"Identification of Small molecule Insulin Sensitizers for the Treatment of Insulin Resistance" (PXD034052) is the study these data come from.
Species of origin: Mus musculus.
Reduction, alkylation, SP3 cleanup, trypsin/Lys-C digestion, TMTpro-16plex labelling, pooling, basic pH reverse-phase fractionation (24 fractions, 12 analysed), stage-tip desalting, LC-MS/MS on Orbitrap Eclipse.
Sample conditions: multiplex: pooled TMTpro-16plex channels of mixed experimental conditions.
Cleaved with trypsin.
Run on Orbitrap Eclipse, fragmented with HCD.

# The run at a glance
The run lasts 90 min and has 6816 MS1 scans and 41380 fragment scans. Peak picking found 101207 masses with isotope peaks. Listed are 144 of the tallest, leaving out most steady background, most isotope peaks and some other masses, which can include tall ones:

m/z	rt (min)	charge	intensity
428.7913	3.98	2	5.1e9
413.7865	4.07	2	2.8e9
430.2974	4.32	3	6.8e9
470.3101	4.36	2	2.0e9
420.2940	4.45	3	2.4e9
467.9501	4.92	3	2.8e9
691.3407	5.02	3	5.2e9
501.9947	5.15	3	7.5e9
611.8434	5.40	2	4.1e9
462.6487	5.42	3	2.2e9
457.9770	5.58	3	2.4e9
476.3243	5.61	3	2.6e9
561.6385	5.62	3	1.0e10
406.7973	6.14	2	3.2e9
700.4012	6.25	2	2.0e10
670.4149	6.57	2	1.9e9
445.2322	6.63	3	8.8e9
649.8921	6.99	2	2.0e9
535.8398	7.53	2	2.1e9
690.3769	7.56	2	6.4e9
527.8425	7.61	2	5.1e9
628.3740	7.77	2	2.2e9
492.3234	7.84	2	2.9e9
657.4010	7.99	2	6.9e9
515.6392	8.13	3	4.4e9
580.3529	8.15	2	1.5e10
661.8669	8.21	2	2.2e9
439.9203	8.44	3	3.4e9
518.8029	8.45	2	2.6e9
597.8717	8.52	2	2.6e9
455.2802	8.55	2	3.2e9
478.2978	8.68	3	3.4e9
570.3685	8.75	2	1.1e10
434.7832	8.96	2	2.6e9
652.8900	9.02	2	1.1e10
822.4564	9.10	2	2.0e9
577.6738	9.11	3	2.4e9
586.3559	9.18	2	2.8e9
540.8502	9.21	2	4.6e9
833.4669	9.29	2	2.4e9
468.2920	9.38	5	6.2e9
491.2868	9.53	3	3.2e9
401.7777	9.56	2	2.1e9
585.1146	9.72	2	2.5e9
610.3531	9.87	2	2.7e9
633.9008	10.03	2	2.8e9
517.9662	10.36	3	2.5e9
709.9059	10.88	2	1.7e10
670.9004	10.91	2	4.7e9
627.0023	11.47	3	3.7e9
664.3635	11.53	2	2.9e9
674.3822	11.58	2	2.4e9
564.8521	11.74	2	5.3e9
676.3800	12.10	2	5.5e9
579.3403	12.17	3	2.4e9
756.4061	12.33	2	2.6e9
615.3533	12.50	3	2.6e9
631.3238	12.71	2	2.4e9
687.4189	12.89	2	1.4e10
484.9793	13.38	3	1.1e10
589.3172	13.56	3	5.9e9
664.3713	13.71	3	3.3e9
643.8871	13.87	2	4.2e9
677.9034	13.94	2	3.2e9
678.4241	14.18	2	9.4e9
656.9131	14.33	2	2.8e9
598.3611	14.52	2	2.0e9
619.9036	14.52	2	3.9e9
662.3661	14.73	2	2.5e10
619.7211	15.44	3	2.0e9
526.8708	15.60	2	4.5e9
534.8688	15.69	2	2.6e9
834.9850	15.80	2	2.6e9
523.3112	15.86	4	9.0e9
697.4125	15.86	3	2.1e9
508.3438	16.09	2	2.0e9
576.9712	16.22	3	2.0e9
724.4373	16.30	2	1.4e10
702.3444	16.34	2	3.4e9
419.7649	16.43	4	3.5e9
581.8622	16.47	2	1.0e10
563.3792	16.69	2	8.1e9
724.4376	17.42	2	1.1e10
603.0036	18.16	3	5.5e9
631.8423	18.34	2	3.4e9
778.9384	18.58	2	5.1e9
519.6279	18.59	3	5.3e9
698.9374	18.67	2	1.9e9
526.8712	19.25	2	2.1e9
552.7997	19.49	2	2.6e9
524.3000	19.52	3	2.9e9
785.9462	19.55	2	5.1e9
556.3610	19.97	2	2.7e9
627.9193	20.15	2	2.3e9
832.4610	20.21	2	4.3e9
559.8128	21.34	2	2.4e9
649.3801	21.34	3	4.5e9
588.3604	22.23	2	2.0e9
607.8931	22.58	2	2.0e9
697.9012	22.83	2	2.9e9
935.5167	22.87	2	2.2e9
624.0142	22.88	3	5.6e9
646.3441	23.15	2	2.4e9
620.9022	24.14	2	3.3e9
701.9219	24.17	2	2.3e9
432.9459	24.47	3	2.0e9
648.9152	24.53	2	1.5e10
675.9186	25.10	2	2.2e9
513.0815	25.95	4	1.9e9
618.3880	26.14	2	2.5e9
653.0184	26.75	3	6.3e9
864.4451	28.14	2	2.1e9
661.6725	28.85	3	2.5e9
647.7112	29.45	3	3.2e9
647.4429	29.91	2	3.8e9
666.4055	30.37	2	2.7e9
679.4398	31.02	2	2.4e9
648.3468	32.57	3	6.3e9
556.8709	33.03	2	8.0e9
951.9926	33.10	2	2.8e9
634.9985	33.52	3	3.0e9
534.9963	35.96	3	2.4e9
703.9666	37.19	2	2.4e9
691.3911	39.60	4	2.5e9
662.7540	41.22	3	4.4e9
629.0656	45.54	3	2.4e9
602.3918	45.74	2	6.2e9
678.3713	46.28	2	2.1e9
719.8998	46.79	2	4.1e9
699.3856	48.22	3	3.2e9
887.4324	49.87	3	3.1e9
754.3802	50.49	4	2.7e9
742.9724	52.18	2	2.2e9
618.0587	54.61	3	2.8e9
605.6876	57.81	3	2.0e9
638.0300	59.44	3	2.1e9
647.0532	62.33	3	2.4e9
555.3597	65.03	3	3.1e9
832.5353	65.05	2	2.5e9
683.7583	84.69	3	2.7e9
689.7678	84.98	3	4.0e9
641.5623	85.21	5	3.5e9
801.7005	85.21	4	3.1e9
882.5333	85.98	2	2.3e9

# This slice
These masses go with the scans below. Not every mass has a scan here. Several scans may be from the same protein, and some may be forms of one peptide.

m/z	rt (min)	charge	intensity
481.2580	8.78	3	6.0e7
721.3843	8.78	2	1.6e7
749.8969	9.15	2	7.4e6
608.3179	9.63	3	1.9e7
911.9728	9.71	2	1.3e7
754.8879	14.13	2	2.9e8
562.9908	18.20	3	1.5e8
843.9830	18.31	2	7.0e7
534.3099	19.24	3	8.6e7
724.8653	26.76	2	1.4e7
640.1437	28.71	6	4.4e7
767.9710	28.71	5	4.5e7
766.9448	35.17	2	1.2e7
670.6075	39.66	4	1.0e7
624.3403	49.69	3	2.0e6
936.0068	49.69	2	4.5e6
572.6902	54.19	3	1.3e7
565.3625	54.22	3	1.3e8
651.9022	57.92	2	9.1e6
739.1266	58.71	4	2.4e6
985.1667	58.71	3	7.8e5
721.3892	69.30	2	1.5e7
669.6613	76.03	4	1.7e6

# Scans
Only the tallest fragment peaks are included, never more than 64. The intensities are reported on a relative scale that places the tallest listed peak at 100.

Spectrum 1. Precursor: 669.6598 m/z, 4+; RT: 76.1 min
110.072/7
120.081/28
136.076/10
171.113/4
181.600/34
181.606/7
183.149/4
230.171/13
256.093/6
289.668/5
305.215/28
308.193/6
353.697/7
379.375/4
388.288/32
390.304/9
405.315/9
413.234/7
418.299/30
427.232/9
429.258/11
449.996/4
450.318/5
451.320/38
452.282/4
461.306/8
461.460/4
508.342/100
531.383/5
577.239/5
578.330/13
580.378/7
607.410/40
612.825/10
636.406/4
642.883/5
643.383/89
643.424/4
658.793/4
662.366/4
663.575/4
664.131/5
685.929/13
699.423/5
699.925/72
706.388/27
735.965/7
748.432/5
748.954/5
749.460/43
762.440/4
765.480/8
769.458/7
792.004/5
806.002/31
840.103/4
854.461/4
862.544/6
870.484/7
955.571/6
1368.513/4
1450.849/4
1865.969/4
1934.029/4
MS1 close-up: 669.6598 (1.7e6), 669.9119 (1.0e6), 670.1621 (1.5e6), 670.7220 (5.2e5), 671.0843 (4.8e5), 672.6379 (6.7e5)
Fragment ions:
| m/z | ion |
|---|---|
| 120.081 | imm F |
| 171.113 | LG internal |
| 305.215 | cleaved tag |
| 390.304 | a1 |
| 418.299 | b1 |
| 451.320 | y1 |
| 508.342 | y2 |
| 578.330 | b2 |
| 580.378 | FK[+304.2071] internal |
| 607.410 | y3 |
| 643.383 | b5 2+ |
| 699.925 | b6 2+ |
| 706.388 | b3 |
| 749.460 | b7 2+ |
| 765.480 | y5 |
| 806.002 | b8 2+ |
| 862.544 | b9 2+ |
| 955.571 | b11 2+ |
Proposed peptide: [+304.2071]-IC[+57.0215]QFK[+304.2071]LVLLGESAVGK[+304.2071] via the M+1 peak
Certainty: 0.99
Other candidates: none

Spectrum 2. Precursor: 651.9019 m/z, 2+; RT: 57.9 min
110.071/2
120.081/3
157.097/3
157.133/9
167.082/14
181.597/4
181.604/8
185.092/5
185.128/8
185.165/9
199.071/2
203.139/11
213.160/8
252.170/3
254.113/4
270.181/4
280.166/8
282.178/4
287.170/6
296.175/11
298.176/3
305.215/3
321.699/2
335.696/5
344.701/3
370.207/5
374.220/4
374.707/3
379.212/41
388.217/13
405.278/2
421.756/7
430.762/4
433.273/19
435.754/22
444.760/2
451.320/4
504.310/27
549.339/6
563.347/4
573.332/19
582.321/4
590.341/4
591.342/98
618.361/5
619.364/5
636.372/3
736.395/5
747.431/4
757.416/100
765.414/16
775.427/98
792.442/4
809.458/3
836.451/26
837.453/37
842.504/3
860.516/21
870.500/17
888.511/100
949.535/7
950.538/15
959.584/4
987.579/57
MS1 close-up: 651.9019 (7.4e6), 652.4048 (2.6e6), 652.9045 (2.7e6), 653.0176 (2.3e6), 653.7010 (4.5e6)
Fragment ions:
| m/z | ion |
|---|---|
| 157.097 | SP-CO internal |
| 167.082 | SP-H2O internal |
| 185.092 | SP internal |
| 185.128 | y2-H2O |
| 185.165 | IV-CO internal |
| 203.139 | y2 |
| 213.160 | IV internal |
| 280.166 | PSI-H2O internal |
| 298.176 | PSI internal |
| 305.215 | cleaved tag |
| 405.278 | a1 |
| 433.273 | b1 |
| 504.310 | b2 |
| 563.347 | a3 |
| 573.332 | b3-H2O |
| 591.342 | b3 |
| 747.431 | a5 |
| 757.416 | b5-H2O |
| 775.427 | b5 |
| 860.516 | a6 |
| 870.500 | b6-H2O |
| 888.511 | b6 |
| 959.584 | a7 |
| 987.579 | b7 |
Proposed peptide: [+304.2071]-QASPSIVIAL
Certainty: 0.99
Other candidates: none

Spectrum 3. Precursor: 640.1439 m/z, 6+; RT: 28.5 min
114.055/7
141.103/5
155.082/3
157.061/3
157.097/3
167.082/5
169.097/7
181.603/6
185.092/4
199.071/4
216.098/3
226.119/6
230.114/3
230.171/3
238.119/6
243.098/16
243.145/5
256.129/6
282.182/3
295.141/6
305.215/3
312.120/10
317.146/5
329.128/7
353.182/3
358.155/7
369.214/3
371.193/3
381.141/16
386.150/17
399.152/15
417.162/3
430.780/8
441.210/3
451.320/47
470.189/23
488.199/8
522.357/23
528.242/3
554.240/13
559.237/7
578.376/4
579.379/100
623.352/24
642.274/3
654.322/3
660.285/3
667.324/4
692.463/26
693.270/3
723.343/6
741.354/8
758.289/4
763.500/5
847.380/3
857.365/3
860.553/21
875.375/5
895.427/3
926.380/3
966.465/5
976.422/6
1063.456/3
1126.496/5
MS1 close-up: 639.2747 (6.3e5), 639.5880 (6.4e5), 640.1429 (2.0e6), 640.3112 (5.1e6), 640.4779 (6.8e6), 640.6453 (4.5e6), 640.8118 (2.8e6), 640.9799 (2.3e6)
Fragment ions:
| m/z | ion |
|---|---|
| 114.055 | b1 |
| 141.103 | PA-CO internal |
| 155.082 | PG internal |
| 157.097 | SP-CO internal |
| 167.082 | SP-H2O internal |
| 169.097 | PA internal |
| 185.092 | SP internal |
| 216.098 | QS internal |
| 226.119 | PGA internal |
| 230.114 | TQ internal |
| 238.119 | PSA-H2O internal |
| 243.098 | b2 |
| 256.129 | PSA internal |
| 282.182 | PAL internal |
| 305.215 | cleaved tag |
| 312.120 | b3-H2O |
| 317.146 | TQS internal |
| 329.128 | AC[+57.0215]P internal |
| 369.214 | PSAL internal |
| 371.193 | SPSV internal |
| 386.150 | PGAC[+57.0215] internal |
| 399.152 | b4-H2O |
| 417.162 | b4 |
| 430.780 | y6 2+ |
| 451.320 | y1 |
| 470.189 | b5-H2O |
| 488.199 | b5 |
| 522.357 | y2 |
| 554.240 | PGAC[+57.0215]PA internal |
| 559.237 | b6 |
| 579.379 | y3 |
| 623.352 | y10 2+ |
| 642.274 | b7-H2O |
| 660.285 | b7 |
| 692.463 | y4 |
| 763.500 | y5 |
| 847.380 | a9 |
| 857.365 | b9-H2O |
| 860.553 | y6 |
| 875.375 | b9 |
Proposed peptide: [+42.0106]-AESSAATQSPSVSSSSSGAEPSALGGGGGSPGAC[+57.0215]PALGAK[+304.2071]
Certainty: 0.90
Other candidates: none

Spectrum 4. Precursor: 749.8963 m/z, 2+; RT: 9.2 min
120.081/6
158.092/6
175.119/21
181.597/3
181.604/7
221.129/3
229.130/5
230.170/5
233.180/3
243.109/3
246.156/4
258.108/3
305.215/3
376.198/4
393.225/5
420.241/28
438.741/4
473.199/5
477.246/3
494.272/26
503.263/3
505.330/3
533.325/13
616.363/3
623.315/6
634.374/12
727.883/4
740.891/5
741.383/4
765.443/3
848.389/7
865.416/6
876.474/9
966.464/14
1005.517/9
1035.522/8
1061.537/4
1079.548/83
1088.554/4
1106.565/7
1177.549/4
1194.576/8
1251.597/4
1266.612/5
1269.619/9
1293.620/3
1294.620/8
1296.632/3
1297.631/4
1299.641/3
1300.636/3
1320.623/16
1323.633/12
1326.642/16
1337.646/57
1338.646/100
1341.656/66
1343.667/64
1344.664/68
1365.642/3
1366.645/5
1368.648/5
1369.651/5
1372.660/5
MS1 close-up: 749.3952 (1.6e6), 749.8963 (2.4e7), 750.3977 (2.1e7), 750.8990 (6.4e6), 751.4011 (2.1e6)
Fragment ions:
| m/z | ion |
|---|---|
| 120.081 | imm F |
| 158.092 | y1-NH3 |
| 175.119 | y1 |
| 229.130 | y2-NH3 |
| 246.156 | y2 |
| 305.215 | cleaved tag |
| 393.225 | y3 |
| 420.241 | b1 |
| 473.199 | TNQE internal |
| 477.246 | y4-NH3 |
| 494.272 | y4 |
| 505.330 | a2 |
| 533.325 | b2 |
| 616.363 | b3-H2O |
| 623.315 | y5 |
| 634.374 | b3 |
| 740.891 | precursor-H2O 2+ |
| 741.383 | precursor-NH3 2+ |
| 848.389 | y7-NH3 |
| 865.416 | y7 |
| 876.474 | b5 |
| 966.464 | y8 |
| 1005.517 | b6 |
| 1061.537 | y9-H2O |
| 1079.548 | y9 |
| 1088.554 | b7-H2O |
| 1106.565 | b7 |
Proposed peptide: [+304.2071]-DITNQETFAR
Certainty: 0.99
Other candidates: none

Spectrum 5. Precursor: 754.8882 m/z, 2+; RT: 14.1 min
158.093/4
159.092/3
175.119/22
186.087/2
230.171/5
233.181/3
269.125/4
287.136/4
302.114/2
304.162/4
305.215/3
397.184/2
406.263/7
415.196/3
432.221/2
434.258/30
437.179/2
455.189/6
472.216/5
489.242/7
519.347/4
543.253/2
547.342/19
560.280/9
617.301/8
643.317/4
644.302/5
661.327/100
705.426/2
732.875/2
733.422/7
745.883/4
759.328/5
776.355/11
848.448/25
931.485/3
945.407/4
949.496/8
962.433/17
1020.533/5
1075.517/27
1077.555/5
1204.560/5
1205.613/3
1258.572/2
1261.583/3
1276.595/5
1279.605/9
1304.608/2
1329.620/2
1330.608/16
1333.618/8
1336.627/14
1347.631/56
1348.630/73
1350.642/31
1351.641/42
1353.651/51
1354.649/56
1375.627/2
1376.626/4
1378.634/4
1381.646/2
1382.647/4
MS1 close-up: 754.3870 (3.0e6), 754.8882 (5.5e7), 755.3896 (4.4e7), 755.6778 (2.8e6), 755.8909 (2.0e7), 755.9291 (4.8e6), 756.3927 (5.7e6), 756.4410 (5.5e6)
Fragment ions:
| m/z | ion |
|---|---|
| 158.093 | y1-NH3 |
| 159.092 | imm W |
| 175.119 | y1 |
| 186.087 | GQ internal |
| 287.136 | y2-NH3 |
| 302.114 | WD internal |
| 304.162 | y2 |
| 305.215 | cleaved tag |
| 406.263 | a1 |
| 415.196 | y3-NH3 |
| 432.221 | y3 |
| 434.258 | b1 |
| 472.216 | y4-NH3 |
| 489.242 | y4 |
| 519.347 | a2 |
| 543.253 | y5-NH3 |
| 547.342 | b2 |
| 560.280 | y5 |
| 643.317 | y6-H2O |
| 644.302 | y6-NH3 |
| 661.327 | y6 |
| 705.426 | a3 |
| 733.422 | b3 |
| 745.883 | precursor-H2O 2+ |
| 759.328 | y7-NH3 |
| 776.355 | y7 |
| 848.448 | b4 |
| 931.485 | b5-H2O |
| 945.407 | y8-NH3 |
| 949.496 | b5 |
| 962.433 | y8 |
| 1020.533 | b6 |
| 1075.517 | y9 |
| 1077.555 | b7 |
| 1205.613 | b8 |
Proposed peptide: [+304.2071]-EIWDTAGQER
Certainty: 0.99
Other candidates: none

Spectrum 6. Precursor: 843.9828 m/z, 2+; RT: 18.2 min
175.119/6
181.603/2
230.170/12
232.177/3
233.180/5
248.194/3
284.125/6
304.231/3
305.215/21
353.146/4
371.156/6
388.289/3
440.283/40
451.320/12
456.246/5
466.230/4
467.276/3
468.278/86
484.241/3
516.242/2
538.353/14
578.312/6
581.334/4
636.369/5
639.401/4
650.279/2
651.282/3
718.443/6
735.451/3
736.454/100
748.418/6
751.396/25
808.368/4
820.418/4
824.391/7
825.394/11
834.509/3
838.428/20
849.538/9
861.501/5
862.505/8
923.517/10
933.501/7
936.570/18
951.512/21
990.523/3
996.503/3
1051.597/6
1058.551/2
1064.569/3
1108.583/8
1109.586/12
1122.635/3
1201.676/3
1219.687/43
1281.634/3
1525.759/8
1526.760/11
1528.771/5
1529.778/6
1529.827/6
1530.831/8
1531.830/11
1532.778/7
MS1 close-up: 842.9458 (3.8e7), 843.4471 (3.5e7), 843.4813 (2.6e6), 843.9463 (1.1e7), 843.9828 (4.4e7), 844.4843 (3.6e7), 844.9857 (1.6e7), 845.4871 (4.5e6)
Fragment ions:
| m/z | ion |
|---|---|
| 284.125 | PAD internal |
| 305.215 | cleaved tag |
| 371.156 | PADS internal |
| 440.283 | a1 |
| 451.320 | y1 |
| 468.278 | b1 |
| 484.241 | PADSL internal |
| 538.353 | y2 |
| 636.369 | b3 |
| 639.401 | y3 |
| 718.443 | y4-H2O |
| 736.454 | y4 |
| 751.396 | b4 |
| 820.418 | b5-H2O |
| 838.428 | b5 |
| 849.538 | y5 |
| 923.517 | a6 |
| 933.501 | b6-H2O |
| 936.570 | y6 |
| 951.512 | b6 |
| 1051.597 | y7 |
| 1122.635 | y8 |
| 1201.676 | y9-H2O |
| 1219.687 | y9 |
Proposed peptide: [+304.2071]-YPADSLPTSK[+304.2071]
Certainty: 0.99
Other candidates: none

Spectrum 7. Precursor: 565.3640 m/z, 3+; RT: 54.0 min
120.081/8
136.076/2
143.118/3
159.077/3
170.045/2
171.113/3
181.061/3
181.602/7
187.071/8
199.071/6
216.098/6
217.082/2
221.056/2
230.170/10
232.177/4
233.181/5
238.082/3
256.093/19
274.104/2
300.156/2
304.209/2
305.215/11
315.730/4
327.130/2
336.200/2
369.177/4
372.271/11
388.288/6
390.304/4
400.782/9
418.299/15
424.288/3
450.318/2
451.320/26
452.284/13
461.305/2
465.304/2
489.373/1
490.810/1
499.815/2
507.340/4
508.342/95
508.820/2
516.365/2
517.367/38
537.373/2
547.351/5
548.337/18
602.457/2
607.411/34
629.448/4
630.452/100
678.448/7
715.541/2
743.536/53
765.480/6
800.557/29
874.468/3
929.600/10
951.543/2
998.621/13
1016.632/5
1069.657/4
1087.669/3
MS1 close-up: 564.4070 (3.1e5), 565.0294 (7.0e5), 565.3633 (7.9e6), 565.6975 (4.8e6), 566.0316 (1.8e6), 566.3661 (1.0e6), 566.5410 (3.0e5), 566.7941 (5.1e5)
Fragment ions:
| m/z | ion |
|---|---|
| 143.118 | LG-CO internal |
| 159.077 | SA internal |
| 171.113 | LG internal |
| 187.071 | GE internal |
| 199.071 | ES-H2O internal |
| 217.082 | ES internal |
| 256.093 | GES-H2O internal |
| 274.104 | GES internal |
| 300.156 | LGE internal |
| 304.209 | y3 2+ |
| 305.215 | cleaved tag |
| 390.304 | a1 |
| 418.299 | b1 |
| 451.320 | y1 |
| 489.373 | a2 |
| 508.342 | y2 |
| 517.367 | b2 |
| 602.457 | a3 |
| 607.411 | y3 |
| 630.452 | b3 |
| 678.448 | y4 |
| 715.541 | a4 |
| 743.536 | b4 |
| 765.480 | y5 |
| 800.557 | b5 |
| 929.600 | b6 |
| 951.543 | y7 |
| 998.621 | b7-H2O |
| 1016.632 | b7 |
| 1069.657 | b8-H2O |
| 1087.669 | b8 |
Proposed peptide: [+304.2071]-LVLLGESAVGK[+304.2071]
Certainty: 0.99
Other candidates: none

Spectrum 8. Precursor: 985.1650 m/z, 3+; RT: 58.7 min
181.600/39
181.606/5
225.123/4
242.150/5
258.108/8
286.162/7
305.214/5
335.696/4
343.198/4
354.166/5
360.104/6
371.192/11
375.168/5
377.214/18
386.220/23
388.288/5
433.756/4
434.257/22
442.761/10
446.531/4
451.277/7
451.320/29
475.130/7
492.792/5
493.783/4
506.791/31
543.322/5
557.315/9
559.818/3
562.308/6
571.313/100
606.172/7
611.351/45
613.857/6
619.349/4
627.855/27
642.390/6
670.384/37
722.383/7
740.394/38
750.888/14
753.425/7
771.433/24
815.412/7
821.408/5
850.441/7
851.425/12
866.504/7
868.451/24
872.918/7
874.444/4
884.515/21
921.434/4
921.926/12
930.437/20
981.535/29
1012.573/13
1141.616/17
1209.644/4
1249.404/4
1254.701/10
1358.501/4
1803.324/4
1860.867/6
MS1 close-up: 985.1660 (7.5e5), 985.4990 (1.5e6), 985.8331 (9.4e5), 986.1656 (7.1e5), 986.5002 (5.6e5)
Fragment ions:
| m/z | ion |
|---|---|
| 242.150 | LQ internal |
| 258.108 | QE internal |
| 286.162 | b2 2+ |
| 305.214 | cleaved tag |
| 335.696 | b3 2+ |
| 343.198 | TLQ internal |
| 360.104 | DED internal |
| 371.192 | LQE internal |
| 377.214 | b4-H2O 2+ |
| 386.220 | b4 2+ |
| 433.756 | b5-H2O 2+ |
| 434.257 | b1 |
| 442.761 | b5 2+ |
| 451.320 | y1 |
| 475.130 | DEDD internal |
| 506.791 | b6 2+ |
| 543.322 | a2 |
| 562.308 | b7-H2O 2+ |
| 571.313 | b2 |
| 611.351 | y2 |
| 627.855 | b8 2+ |
| 642.390 | a3 |
| 670.384 | b3 |
| 722.383 | y3-H2O |
| 740.394 | y3 |
| 750.888 | b10 2+ |
| 753.425 | b4-H2O |
| 771.433 | b4 |
| 815.412 | b11 2+ |
| 850.441 | y4-H2O |
| 851.425 | y4-NH3 |
| 866.504 | b5-H2O |
| 868.451 | y4 |
| 872.918 | b12 2+ |
| 884.515 | b5 |
| 921.434 | b13-H2O 2+ |
| 921.926 | b13-NH3 2+ |
| 930.437 | b13 2+ |
| 981.535 | y5 |
| 1012.573 | b6 |
| 1141.616 | b7 |
| 1209.644 | y7 |
| 1254.701 | b8 |
Proposed peptide: [+304.2071]-EHVTLQELMDEDDILQEC[+57.0215]K[+304.2071]
Certainty: 0.99
Other candidates: none

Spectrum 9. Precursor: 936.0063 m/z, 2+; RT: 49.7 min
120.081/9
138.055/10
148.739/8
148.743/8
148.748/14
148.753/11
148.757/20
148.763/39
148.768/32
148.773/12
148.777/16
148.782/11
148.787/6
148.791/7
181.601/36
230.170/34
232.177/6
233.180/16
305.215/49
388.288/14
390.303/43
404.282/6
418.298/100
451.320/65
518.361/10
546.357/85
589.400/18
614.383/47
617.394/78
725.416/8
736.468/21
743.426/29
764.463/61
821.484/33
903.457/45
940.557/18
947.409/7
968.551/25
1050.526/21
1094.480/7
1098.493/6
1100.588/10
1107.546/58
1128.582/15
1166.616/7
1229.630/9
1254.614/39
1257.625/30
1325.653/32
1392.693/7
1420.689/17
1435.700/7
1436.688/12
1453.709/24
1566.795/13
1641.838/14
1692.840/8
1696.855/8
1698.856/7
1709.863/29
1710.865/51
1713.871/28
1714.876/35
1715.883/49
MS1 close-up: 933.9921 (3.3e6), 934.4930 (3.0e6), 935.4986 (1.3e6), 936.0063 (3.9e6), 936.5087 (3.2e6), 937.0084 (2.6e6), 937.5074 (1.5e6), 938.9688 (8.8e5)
Fragment ions:
| m/z | ion |
|---|---|
| 120.081 | imm F |
| 305.215 | cleaved tag |
| 390.303 | a1 |
| 418.298 | b1 |
| 451.320 | y1 |
| 518.361 | a2 |
| 546.357 | b2 |
| 589.400 | a3 |
| 614.383 | y2 |
| 617.394 | b3 |
| 725.416 | y3-H2O |
| 736.468 | a4 |
| 743.426 | y3 |
| 764.463 | b4 |
| 821.484 | b5 |
| 903.457 | y4 |
| 940.557 | a6 |
| 968.551 | b6 |
| 1050.526 | y5 |
| 1100.588 | a7 |
| 1107.546 | y6 |
| 1128.582 | b7 |
| 1229.630 | a8 |
| 1254.614 | y7 |
| 1257.625 | b8 |
| 1325.653 | y8 |
| 1392.693 | a9 |
| 1420.689 | b9 |
| 1435.700 | y9-H2O |
| 1436.688 | y9-NH3 |
| 1453.709 | y9 |
Proposed peptide: [+304.2071]-LQAFGFC[+57.0215]EYK[+304.2071]
Certainty: 0.99
Other candidates: none

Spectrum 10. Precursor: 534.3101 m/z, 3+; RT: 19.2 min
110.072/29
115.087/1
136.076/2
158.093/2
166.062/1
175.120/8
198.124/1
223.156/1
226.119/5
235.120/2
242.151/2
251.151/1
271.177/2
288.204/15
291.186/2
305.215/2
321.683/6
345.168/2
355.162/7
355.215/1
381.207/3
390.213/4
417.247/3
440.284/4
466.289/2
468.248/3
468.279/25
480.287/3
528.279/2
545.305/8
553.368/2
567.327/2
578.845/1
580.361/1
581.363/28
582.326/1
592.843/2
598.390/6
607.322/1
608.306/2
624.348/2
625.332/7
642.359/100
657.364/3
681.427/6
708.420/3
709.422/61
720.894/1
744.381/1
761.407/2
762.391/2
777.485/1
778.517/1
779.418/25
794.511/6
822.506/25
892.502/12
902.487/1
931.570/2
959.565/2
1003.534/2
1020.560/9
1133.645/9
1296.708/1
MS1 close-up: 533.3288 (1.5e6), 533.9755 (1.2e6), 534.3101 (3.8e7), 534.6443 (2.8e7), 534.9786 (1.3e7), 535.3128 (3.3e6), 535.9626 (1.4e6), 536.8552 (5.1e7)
Fragment ions:
| m/z | ion |
|---|---|
| 110.072 | imm H |
| 158.093 | y1-NH3 |
| 175.120 | y1 |
| 198.124 | PQ-CO internal |
| 223.156 | LH-CO internal |
| 226.119 | PQ internal |
| 242.151 | QL internal |
| 251.151 | LH internal |
| 271.177 | y2-NH3 |
| 288.204 | y2 |
| 305.215 | cleaved tag |
| 321.683 | y5 2+ |
| 355.162 | EPQ internal |
| 381.207 | y6-H2O 2+ |
| 390.213 | y6 2+ |
| 468.248 | EPQL internal |
| 480.287 | b6 2+ |
| 624.348 | y5-H2O |
| 625.332 | y5-NH3 |
| 642.359 | y5 |
| 657.364 | b9 2+ |
| 681.427 | a4 |
| 709.422 | b4 |
| 761.407 | y6-H2O |
| 762.391 | y6-NH3 |
| 779.418 | y6 |
| 794.511 | a5 |
| 822.506 | b5 |
| 892.502 | y7 |
| 931.570 | a6 |
| 959.565 | b6 |
Proposed peptide: [+304.2071]-SVAFLHEPQLR
Certainty: 0.55
Other candidates: none

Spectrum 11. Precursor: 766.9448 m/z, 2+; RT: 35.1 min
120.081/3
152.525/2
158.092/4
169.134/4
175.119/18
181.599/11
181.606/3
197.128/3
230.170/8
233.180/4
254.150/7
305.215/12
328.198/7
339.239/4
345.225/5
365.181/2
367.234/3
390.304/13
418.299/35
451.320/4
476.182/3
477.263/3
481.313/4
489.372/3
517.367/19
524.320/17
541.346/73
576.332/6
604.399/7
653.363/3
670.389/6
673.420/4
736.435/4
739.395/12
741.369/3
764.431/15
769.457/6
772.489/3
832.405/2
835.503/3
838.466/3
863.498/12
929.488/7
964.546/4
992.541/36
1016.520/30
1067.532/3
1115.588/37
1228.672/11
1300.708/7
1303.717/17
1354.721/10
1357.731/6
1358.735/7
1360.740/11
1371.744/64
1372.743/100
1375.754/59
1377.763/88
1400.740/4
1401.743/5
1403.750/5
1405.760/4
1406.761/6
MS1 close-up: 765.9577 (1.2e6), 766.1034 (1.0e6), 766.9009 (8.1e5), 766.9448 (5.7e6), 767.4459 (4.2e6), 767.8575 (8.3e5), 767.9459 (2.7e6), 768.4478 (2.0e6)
Fragment ions:
| m/z | ion |
|---|---|
| 158.092 | y1-NH3 |
| 175.119 | y1 |
| 254.150 | PVG internal |
| 305.215 | cleaved tag |
| 328.198 | y3-NH3 |
| 345.225 | y3 |
| 367.234 | PVGL internal |
| 390.304 | a1 |
| 418.299 | b1 |
| 476.182 | SC[+57.0215]VE internal |
| 489.372 | a2 |
| 517.367 | b2 |
| 524.320 | y5-NH3 |
| 541.346 | y5 |
| 604.399 | b3 |
| 653.363 | y6-NH3 |
| 670.389 | y6 |
| 736.435 | a4 |
| 764.431 | b4 |
| 769.457 | y7 |
| 835.503 | a5 |
| 863.498 | b5 |
| 929.488 | y8 |
| 964.546 | a6 |
| 992.541 | b6 |
| 1016.520 | y9 |
| 1115.588 | y10 |
Proposed peptide: [+304.2071]-LVSC[+57.0215]VEPVGLR
Certainty: 0.99
Other candidates: none

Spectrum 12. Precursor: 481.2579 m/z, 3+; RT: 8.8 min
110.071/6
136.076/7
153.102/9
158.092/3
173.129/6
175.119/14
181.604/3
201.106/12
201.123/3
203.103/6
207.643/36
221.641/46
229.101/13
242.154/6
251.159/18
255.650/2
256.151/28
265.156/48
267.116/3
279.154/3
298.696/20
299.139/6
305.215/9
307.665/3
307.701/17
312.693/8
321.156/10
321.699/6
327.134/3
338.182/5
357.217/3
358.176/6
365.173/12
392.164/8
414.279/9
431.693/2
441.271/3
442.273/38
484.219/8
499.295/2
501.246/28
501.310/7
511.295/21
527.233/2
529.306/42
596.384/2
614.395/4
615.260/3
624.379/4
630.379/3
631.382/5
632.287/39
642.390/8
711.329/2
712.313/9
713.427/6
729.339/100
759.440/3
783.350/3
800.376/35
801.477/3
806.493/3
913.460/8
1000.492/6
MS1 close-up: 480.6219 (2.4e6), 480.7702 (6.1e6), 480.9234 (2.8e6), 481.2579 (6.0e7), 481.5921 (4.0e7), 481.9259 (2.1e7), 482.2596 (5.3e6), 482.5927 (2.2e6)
Fragment ions:
| m/z | ion |
|---|---|
| 110.071 | imm H |
| 136.076 | imm Y |
| 158.092 | y1-NH3 |
| 173.129 | SL-CO internal |
| 175.119 | y1 |
| 201.106 | PM-CO internal |
| 201.123 | SL internal |
| 221.641 | b1 2+ |
| 229.101 | PM internal |
| 256.151 | b2-H2O 2+ |
| 265.156 | b2 2+ |
| 299.139 | YY-CO internal |
| 305.215 | cleaved tag |
| 312.693 | b3-H2O 2+ |
| 321.156 | y2-NH3 |
| 321.699 | b3 2+ |
| 327.134 | YY internal |
| 338.182 | y2 |
| 357.217 | b4 2+ |
| 365.173 | y5 2+ |
| 392.164 | PMY internal |
| 414.279 | a1 |
| 442.273 | b1 |
| 484.219 | y3-NH3 |
| 501.246 | y3 |
| 501.310 | a2 |
| 511.295 | b2-H2O |
| 529.306 | b2 |
| 614.395 | a3 |
| 615.260 | y4-NH3 |
| 624.379 | b3-H2O |
| 632.287 | y4 |
| 642.390 | b3 |
| 712.313 | y5-NH3 |
| 713.427 | b4 |
| 729.339 | y5 |
| 783.350 | y6-NH3 |
| 800.376 | y6 |
| 913.460 | y7 |
| 1000.492 | y8 |
Proposed peptide: [+304.2071]-HSLAPMYYR
Certainty: 0.99
Other candidates: none

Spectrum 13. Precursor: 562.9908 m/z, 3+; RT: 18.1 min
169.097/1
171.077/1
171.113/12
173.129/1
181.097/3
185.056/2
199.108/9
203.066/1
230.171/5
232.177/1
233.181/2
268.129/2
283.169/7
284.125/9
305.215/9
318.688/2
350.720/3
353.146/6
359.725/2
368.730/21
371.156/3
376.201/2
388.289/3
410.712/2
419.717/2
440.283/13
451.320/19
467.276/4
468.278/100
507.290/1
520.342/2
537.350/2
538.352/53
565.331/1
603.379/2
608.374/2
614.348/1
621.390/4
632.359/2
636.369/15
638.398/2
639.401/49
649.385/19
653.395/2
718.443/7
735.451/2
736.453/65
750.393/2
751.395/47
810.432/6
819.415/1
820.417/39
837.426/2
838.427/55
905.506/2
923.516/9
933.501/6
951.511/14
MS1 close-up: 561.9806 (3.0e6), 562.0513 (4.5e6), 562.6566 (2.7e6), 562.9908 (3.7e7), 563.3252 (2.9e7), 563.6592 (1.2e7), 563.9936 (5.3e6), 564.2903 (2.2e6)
Same neutral mass as scan 6, in a different charge state and at about the same time. The peaks in common include scan 6's b3, b4, b5, b6, y1, y2, y3 and y4.
Fragment ions:
| m/z | ion |
|---|---|
| 169.097 | PA internal |
| 171.113 | PT-CO internal |
| 181.097 | PT-H2O internal |
| 185.056 | DS-H2O internal |
| 199.108 | PT internal |
| 203.066 | DS internal |
| 284.125 | PAD internal |
| 305.215 | cleaved tag |
| 359.725 | y4-H2O 2+ |
| 368.730 | y4 2+ |
| 371.156 | PADS internal |
| 440.283 | a1 |
| 451.320 | y1 |
| 468.278 | b1 |
| 520.342 | y2-H2O |
| 538.352 | y2 |
| 565.331 | b2 |
| 608.374 | a3 |
| 621.390 | y3-H2O |
| 636.369 | b3 |
| 639.401 | y3 |
| 718.443 | y4-H2O |
| 736.453 | y4 |
| 751.395 | b4 |
| 810.432 | a5 |
| 820.417 | b5-H2O |
| 838.427 | b5 |
| 923.516 | a6 |
| 933.501 | b6-H2O |
| 951.511 | b6 |
Proposed peptide: [+304.2071]-YPADSLPTSK[+304.2071]
Certainty: 0.99
Other candidates: none

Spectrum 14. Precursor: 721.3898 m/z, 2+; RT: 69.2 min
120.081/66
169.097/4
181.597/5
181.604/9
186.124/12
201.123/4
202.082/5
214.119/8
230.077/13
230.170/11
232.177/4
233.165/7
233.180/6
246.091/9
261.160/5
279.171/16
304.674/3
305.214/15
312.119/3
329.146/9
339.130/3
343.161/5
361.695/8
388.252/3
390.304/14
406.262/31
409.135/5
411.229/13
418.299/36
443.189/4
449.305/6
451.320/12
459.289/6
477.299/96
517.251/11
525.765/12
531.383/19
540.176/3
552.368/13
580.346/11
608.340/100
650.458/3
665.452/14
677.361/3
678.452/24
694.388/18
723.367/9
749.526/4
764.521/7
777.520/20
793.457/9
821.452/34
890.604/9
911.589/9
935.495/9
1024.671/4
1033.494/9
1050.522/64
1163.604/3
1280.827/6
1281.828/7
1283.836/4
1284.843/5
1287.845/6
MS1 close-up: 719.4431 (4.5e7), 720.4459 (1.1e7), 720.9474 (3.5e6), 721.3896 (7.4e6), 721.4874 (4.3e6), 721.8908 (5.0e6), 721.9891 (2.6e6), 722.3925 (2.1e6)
Fragment ions:
| m/z | ion |
|---|---|
| 120.081 | imm F |
| 186.124 | NV-CO internal |
| 202.082 | ND-CO internal |
| 214.119 | NV internal |
| 230.077 | ND internal |
| 246.091 | MN internal |
| 261.160 | y2-H2O |
| 279.171 | y2 |
| 305.214 | cleaved tag |
| 329.146 | VND internal |
| 343.161 | NDL internal |
| 406.262 | b1 |
| 443.189 | NVND internal |
| 449.305 | a2 |
| 459.289 | b2-H2O |
| 477.299 | b2 |
| 580.346 | a3 |
| 608.340 | b3 |
| 793.457 | a5 |
| 821.452 | b5 |
| 935.495 | b6 |
| 1033.494 | b7-NH3 |
| 1050.522 | b7 |
| 1163.604 | b8 |
Proposed peptide: [+304.2071]-TAMNVNDLFL
Certainty: 0.99
Other candidates: none

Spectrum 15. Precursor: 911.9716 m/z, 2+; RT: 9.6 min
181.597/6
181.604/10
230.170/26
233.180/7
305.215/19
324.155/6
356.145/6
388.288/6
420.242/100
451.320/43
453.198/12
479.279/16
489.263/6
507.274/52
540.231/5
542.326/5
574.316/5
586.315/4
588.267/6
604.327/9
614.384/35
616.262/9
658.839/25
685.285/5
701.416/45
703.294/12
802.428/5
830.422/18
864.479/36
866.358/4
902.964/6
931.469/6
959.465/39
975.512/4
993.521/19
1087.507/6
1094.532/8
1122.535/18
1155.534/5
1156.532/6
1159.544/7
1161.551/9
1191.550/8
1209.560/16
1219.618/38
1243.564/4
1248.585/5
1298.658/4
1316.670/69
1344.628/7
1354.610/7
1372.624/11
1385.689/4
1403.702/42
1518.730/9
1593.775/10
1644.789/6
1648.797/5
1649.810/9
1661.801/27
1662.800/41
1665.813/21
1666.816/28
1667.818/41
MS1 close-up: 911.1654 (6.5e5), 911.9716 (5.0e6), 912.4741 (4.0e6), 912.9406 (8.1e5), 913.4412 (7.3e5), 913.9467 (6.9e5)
Fragment ions:
| m/z | ion |
|---|---|
| 305.215 | cleaved tag |
| 324.155 | PPE internal |
| 356.145 | PEE internal |
| 420.242 | b1 |
| 451.320 | y1 |
| 453.198 | PPEE internal |
| 479.279 | a2 |
| 489.263 | b2-H2O |
| 507.274 | b2 |
| 586.315 | b3-H2O |
| 604.327 | b3 |
| 614.384 | y2 |
| 616.262 | PPEEY internal |
| 658.839 | y8 2+ |
| 701.416 | y3 |
| 703.294 | PPEEYS internal |
| 802.428 | a5 |
| 830.422 | b5 |
| 864.479 | y4 |
| 902.964 | precursor-H2O 2+ |
| 931.469 | a6 |
| 959.465 | b6 |
| 975.512 | y5-H2O |
| 993.521 | y5 |
| 1094.532 | a7 |
| 1122.535 | b7 |
| 1191.550 | b8-H2O |
| 1209.560 | b8 |
| 1219.618 | y7 |
| 1298.658 | y8-H2O |
| 1316.670 | y8 |
| 1344.628 | a9 |
| 1354.610 | b9-H2O |
| 1372.624 | b9 |
| 1385.689 | y9-H2O |
| 1403.702 | y9 |
Proposed peptide: [+304.2071]-DSPPEEYSYK[+304.2071]
Certainty: 0.99
Other candidates: none

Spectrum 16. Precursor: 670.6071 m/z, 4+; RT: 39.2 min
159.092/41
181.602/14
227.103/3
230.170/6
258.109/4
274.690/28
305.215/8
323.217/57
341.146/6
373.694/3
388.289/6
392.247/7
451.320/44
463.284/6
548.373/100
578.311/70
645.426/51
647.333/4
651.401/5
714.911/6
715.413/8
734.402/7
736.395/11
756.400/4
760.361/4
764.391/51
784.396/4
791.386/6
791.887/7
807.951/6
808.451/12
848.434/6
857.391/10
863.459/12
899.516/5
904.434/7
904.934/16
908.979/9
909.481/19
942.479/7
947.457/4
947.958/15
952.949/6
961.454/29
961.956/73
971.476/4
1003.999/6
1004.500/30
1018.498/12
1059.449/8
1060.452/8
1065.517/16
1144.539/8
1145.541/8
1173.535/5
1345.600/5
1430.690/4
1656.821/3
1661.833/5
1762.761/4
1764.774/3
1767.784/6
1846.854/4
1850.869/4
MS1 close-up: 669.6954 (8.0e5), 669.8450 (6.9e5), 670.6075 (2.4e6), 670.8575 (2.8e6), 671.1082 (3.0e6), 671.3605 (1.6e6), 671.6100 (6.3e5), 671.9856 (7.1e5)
Fragment ions:
| m/z | ion |
|---|---|
| 159.092 | imm W |
| 227.103 | PE internal |
| 274.690 | y2 2+ |
| 305.215 | cleaved tag |
| 323.217 | y3 2+ |
| 341.146 | PEN internal |
| 392.247 | b1 |
| 451.320 | y1 |
| 463.284 | b2 |
| 548.373 | y2 |
| 578.311 | b3 |
| 645.426 | y3 |
| 714.911 | y10 2+ |
| 715.413 | y10 2+ isotope |
| 736.395 | a4 |
| 764.391 | b4 |
| 791.386 | b11 2+ |
| 791.887 | b11 2+ isotope |
| 807.951 | y11 2+ |
| 863.459 | b5 |
| 904.434 | b13 2+ |
| 908.979 | y13 2+ |
| 952.949 | b14-NH3 2+ |
| 961.454 | b14 2+ |
| 1065.517 | b7 |
Proposed peptide: [+304.2071]-SADWVSDWSSRPENIPPK[+304.2071]
Certainty: 0.99
Other candidates: none

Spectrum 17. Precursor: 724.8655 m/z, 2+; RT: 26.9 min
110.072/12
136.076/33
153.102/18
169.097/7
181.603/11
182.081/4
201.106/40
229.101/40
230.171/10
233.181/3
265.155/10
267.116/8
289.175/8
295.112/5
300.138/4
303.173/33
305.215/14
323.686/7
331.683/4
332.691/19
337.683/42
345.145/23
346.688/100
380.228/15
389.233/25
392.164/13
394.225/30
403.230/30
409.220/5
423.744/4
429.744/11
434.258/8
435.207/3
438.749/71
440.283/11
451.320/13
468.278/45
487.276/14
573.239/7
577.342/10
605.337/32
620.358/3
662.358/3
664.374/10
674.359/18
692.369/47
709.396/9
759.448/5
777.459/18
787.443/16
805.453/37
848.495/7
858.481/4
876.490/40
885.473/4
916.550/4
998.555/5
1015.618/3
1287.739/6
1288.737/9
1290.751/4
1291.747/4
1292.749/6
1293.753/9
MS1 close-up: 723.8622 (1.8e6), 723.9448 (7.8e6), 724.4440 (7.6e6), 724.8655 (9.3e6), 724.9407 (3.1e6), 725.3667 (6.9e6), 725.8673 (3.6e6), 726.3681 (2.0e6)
Fragment ions:
| m/z | ion |
|---|---|
| 110.072 | imm H |
| 136.076 | imm Y |
| 169.097 | AP internal |
| 182.081 | y1 |
| 201.106 | PM-CO internal |
| 229.101 | PM internal |
| 267.116 | MY-CO internal |
| 295.112 | MY internal |
| 300.138 | APM internal |
| 305.215 | cleaved tag |
| 345.145 | y2 |
| 392.164 | PMY internal |
| 394.225 | b4-H2O 2+ |
| 403.230 | b4 2+ |
| 409.220 | HSLA internal |
| 429.744 | b5-H2O 2+ |
| 438.749 | b5 2+ |
| 440.283 | a1 |
| 468.278 | b1 |
| 487.276 | b6 2+ |
| 573.239 | y4 |
| 577.342 | a2 |
| 605.337 | b2 |
| 664.374 | a3 |
| 674.359 | b3-H2O |
| 692.369 | b3 |
| 777.459 | a4 |
| 787.443 | b4-H2O |
| 805.453 | b4 |
| 848.495 | a5 |
| 858.481 | b5-H2O |
| 876.490 | b5 |
Proposed peptide: [+304.2071]-YHSLAPMYY
Certainty: 0.99
Other candidates: none

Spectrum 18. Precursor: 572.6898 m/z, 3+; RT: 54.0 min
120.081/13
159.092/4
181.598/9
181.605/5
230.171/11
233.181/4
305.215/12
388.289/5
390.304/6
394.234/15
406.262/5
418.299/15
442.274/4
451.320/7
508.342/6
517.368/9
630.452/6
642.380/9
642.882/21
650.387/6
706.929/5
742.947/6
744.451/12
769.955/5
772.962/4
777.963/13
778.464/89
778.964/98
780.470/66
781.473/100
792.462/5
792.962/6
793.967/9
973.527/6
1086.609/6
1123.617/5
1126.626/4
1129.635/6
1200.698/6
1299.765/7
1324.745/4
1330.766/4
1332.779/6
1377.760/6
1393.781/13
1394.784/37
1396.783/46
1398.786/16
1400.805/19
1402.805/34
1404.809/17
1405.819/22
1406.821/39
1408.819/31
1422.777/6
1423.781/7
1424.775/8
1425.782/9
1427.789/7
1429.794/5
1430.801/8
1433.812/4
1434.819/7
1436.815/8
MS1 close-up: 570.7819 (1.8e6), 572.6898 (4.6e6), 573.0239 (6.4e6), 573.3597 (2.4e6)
Fragment ions:
| m/z | ion |
|---|---|
| 305.215 | cleaved tag |
| 390.304 | a1 |
| 418.299 | b1 |
| 451.320 | y1 |
| 508.342 | y2 |
| 517.368 | b2 |
| 630.452 | b3 |
| 973.527 | y7 |
| 1086.609 | y8 |
Proposed peptide: [+304.2071]-LVLLGESAVGK[+304.2071], carrying a sodium ion in place of a proton (+21.982 Da) at an undetermined site
Certainty: 0.40
Other candidates: none

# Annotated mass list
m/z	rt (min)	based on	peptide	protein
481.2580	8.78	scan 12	[+304.2071]-HSLAPMYYR	Rab5b (or a close relative)
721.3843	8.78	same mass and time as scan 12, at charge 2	[+304.2071]-HSLAPMYYR	Rab5b (or a close relative)
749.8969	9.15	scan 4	[+304.2071]-DITNQETFAR	Rab5b
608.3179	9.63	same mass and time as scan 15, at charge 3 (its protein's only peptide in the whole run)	[+304.2071]-DSPPEEYSYK[+304.2071]	Flvcr1 (rests on one peptide)
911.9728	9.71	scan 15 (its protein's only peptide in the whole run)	[+304.2071]-DSPPEEYSYK[+304.2071]	Flvcr1 (rests on one peptide)
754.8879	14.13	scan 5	[+304.2071]-EIWDTAGQER	Rab5b (or a close relative)
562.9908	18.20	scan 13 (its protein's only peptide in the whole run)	[+304.2071]-YPADSLPTSK[+304.2071]	Lclat1 (rests on one peptide)
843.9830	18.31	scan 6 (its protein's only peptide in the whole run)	[+304.2071]-YPADSLPTSK[+304.2071]	Lclat1 (rests on one peptide)
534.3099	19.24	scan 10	[+304.2071]-SVAFLHEPQLR (uncertain)	-
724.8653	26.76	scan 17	[+304.2071]-YHSLAPMYY	Rab5b (or a close relative)
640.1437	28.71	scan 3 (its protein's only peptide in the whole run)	[+42.0106]-AESSAATQSPSVSSSSSGAEPSALGGGGGSPGAC[+57.0215]PALGAK[+304.2071]	Rtn3 (rests on one peptide)
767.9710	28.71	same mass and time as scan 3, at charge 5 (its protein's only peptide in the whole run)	[+42.0106]-AESSAATQSPSVSSSSSGAEPSALGGGGGSPGAC[+57.0215]PALGAK[+304.2071]	Rtn3 (rests on one peptide)
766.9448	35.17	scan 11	[+304.2071]-LVSC[+57.0215]VEPVGLR	Ppp6r2
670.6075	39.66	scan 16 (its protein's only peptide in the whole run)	[+304.2071]-SADWVSDWSSRPENIPPK[+304.2071]	Bnip3l (rests on one peptide)
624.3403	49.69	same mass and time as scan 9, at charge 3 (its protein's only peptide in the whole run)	[+304.2071]-LQAFGFC[+57.0215]EYK[+304.2071]	Rbm25 (rests on one peptide)
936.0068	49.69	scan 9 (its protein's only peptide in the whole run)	[+304.2071]-LQAFGFC[+57.0215]EYK[+304.2071]	Rbm25 (rests on one peptide)
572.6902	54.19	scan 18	[+304.2071]-LVLLGESAVGK[+304.2071] with a sodium ion in place of a proton (+21.982 Da) (unlocalised) (only a guess)	Rab5b (or a close relative), if the peptide is right
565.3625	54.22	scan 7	[+304.2071]-LVLLGESAVGK[+304.2071]	Rab5b (or a close relative)
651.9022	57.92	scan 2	[+304.2071]-QASPSIVIAL	Rab5b
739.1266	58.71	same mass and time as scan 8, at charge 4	[+304.2071]-EHVTLQELMDEDDILQEC[+57.0215]K[+304.2071]	Ppp6r2
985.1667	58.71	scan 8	[+304.2071]-EHVTLQELMDEDDILQEC[+57.0215]K[+304.2071]	Ppp6r2
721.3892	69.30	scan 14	[+304.2071]-TAMNVNDLFL	Rab5b
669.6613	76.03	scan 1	[+304.2071]-IC[+57.0215]QFK[+304.2071]LVLLGESAVGK[+304.2071] via the M+1 peak	Rab5b (or a close relative)

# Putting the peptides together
- Scans 1, 2, 4, 5, 7, 12, 14 and 17: 8 peptides of Ras-related protein Rab-5B (Rab5b, P61021). These scans cover residues 18-33, 72-91, 101-110, 121-130 and 166-175 of its 215 residues. 5 of the peptides could also come from a close relative. Scan 18 may belong here too.
- Scans 8 and 11: 2 peptides of Serine/threonine-protein phosphatase 6 regulatory subunit 2 (Ppp6r2, Q8R3Q2). These scans cover residues 20-38 and 169-179 of its 923 residues.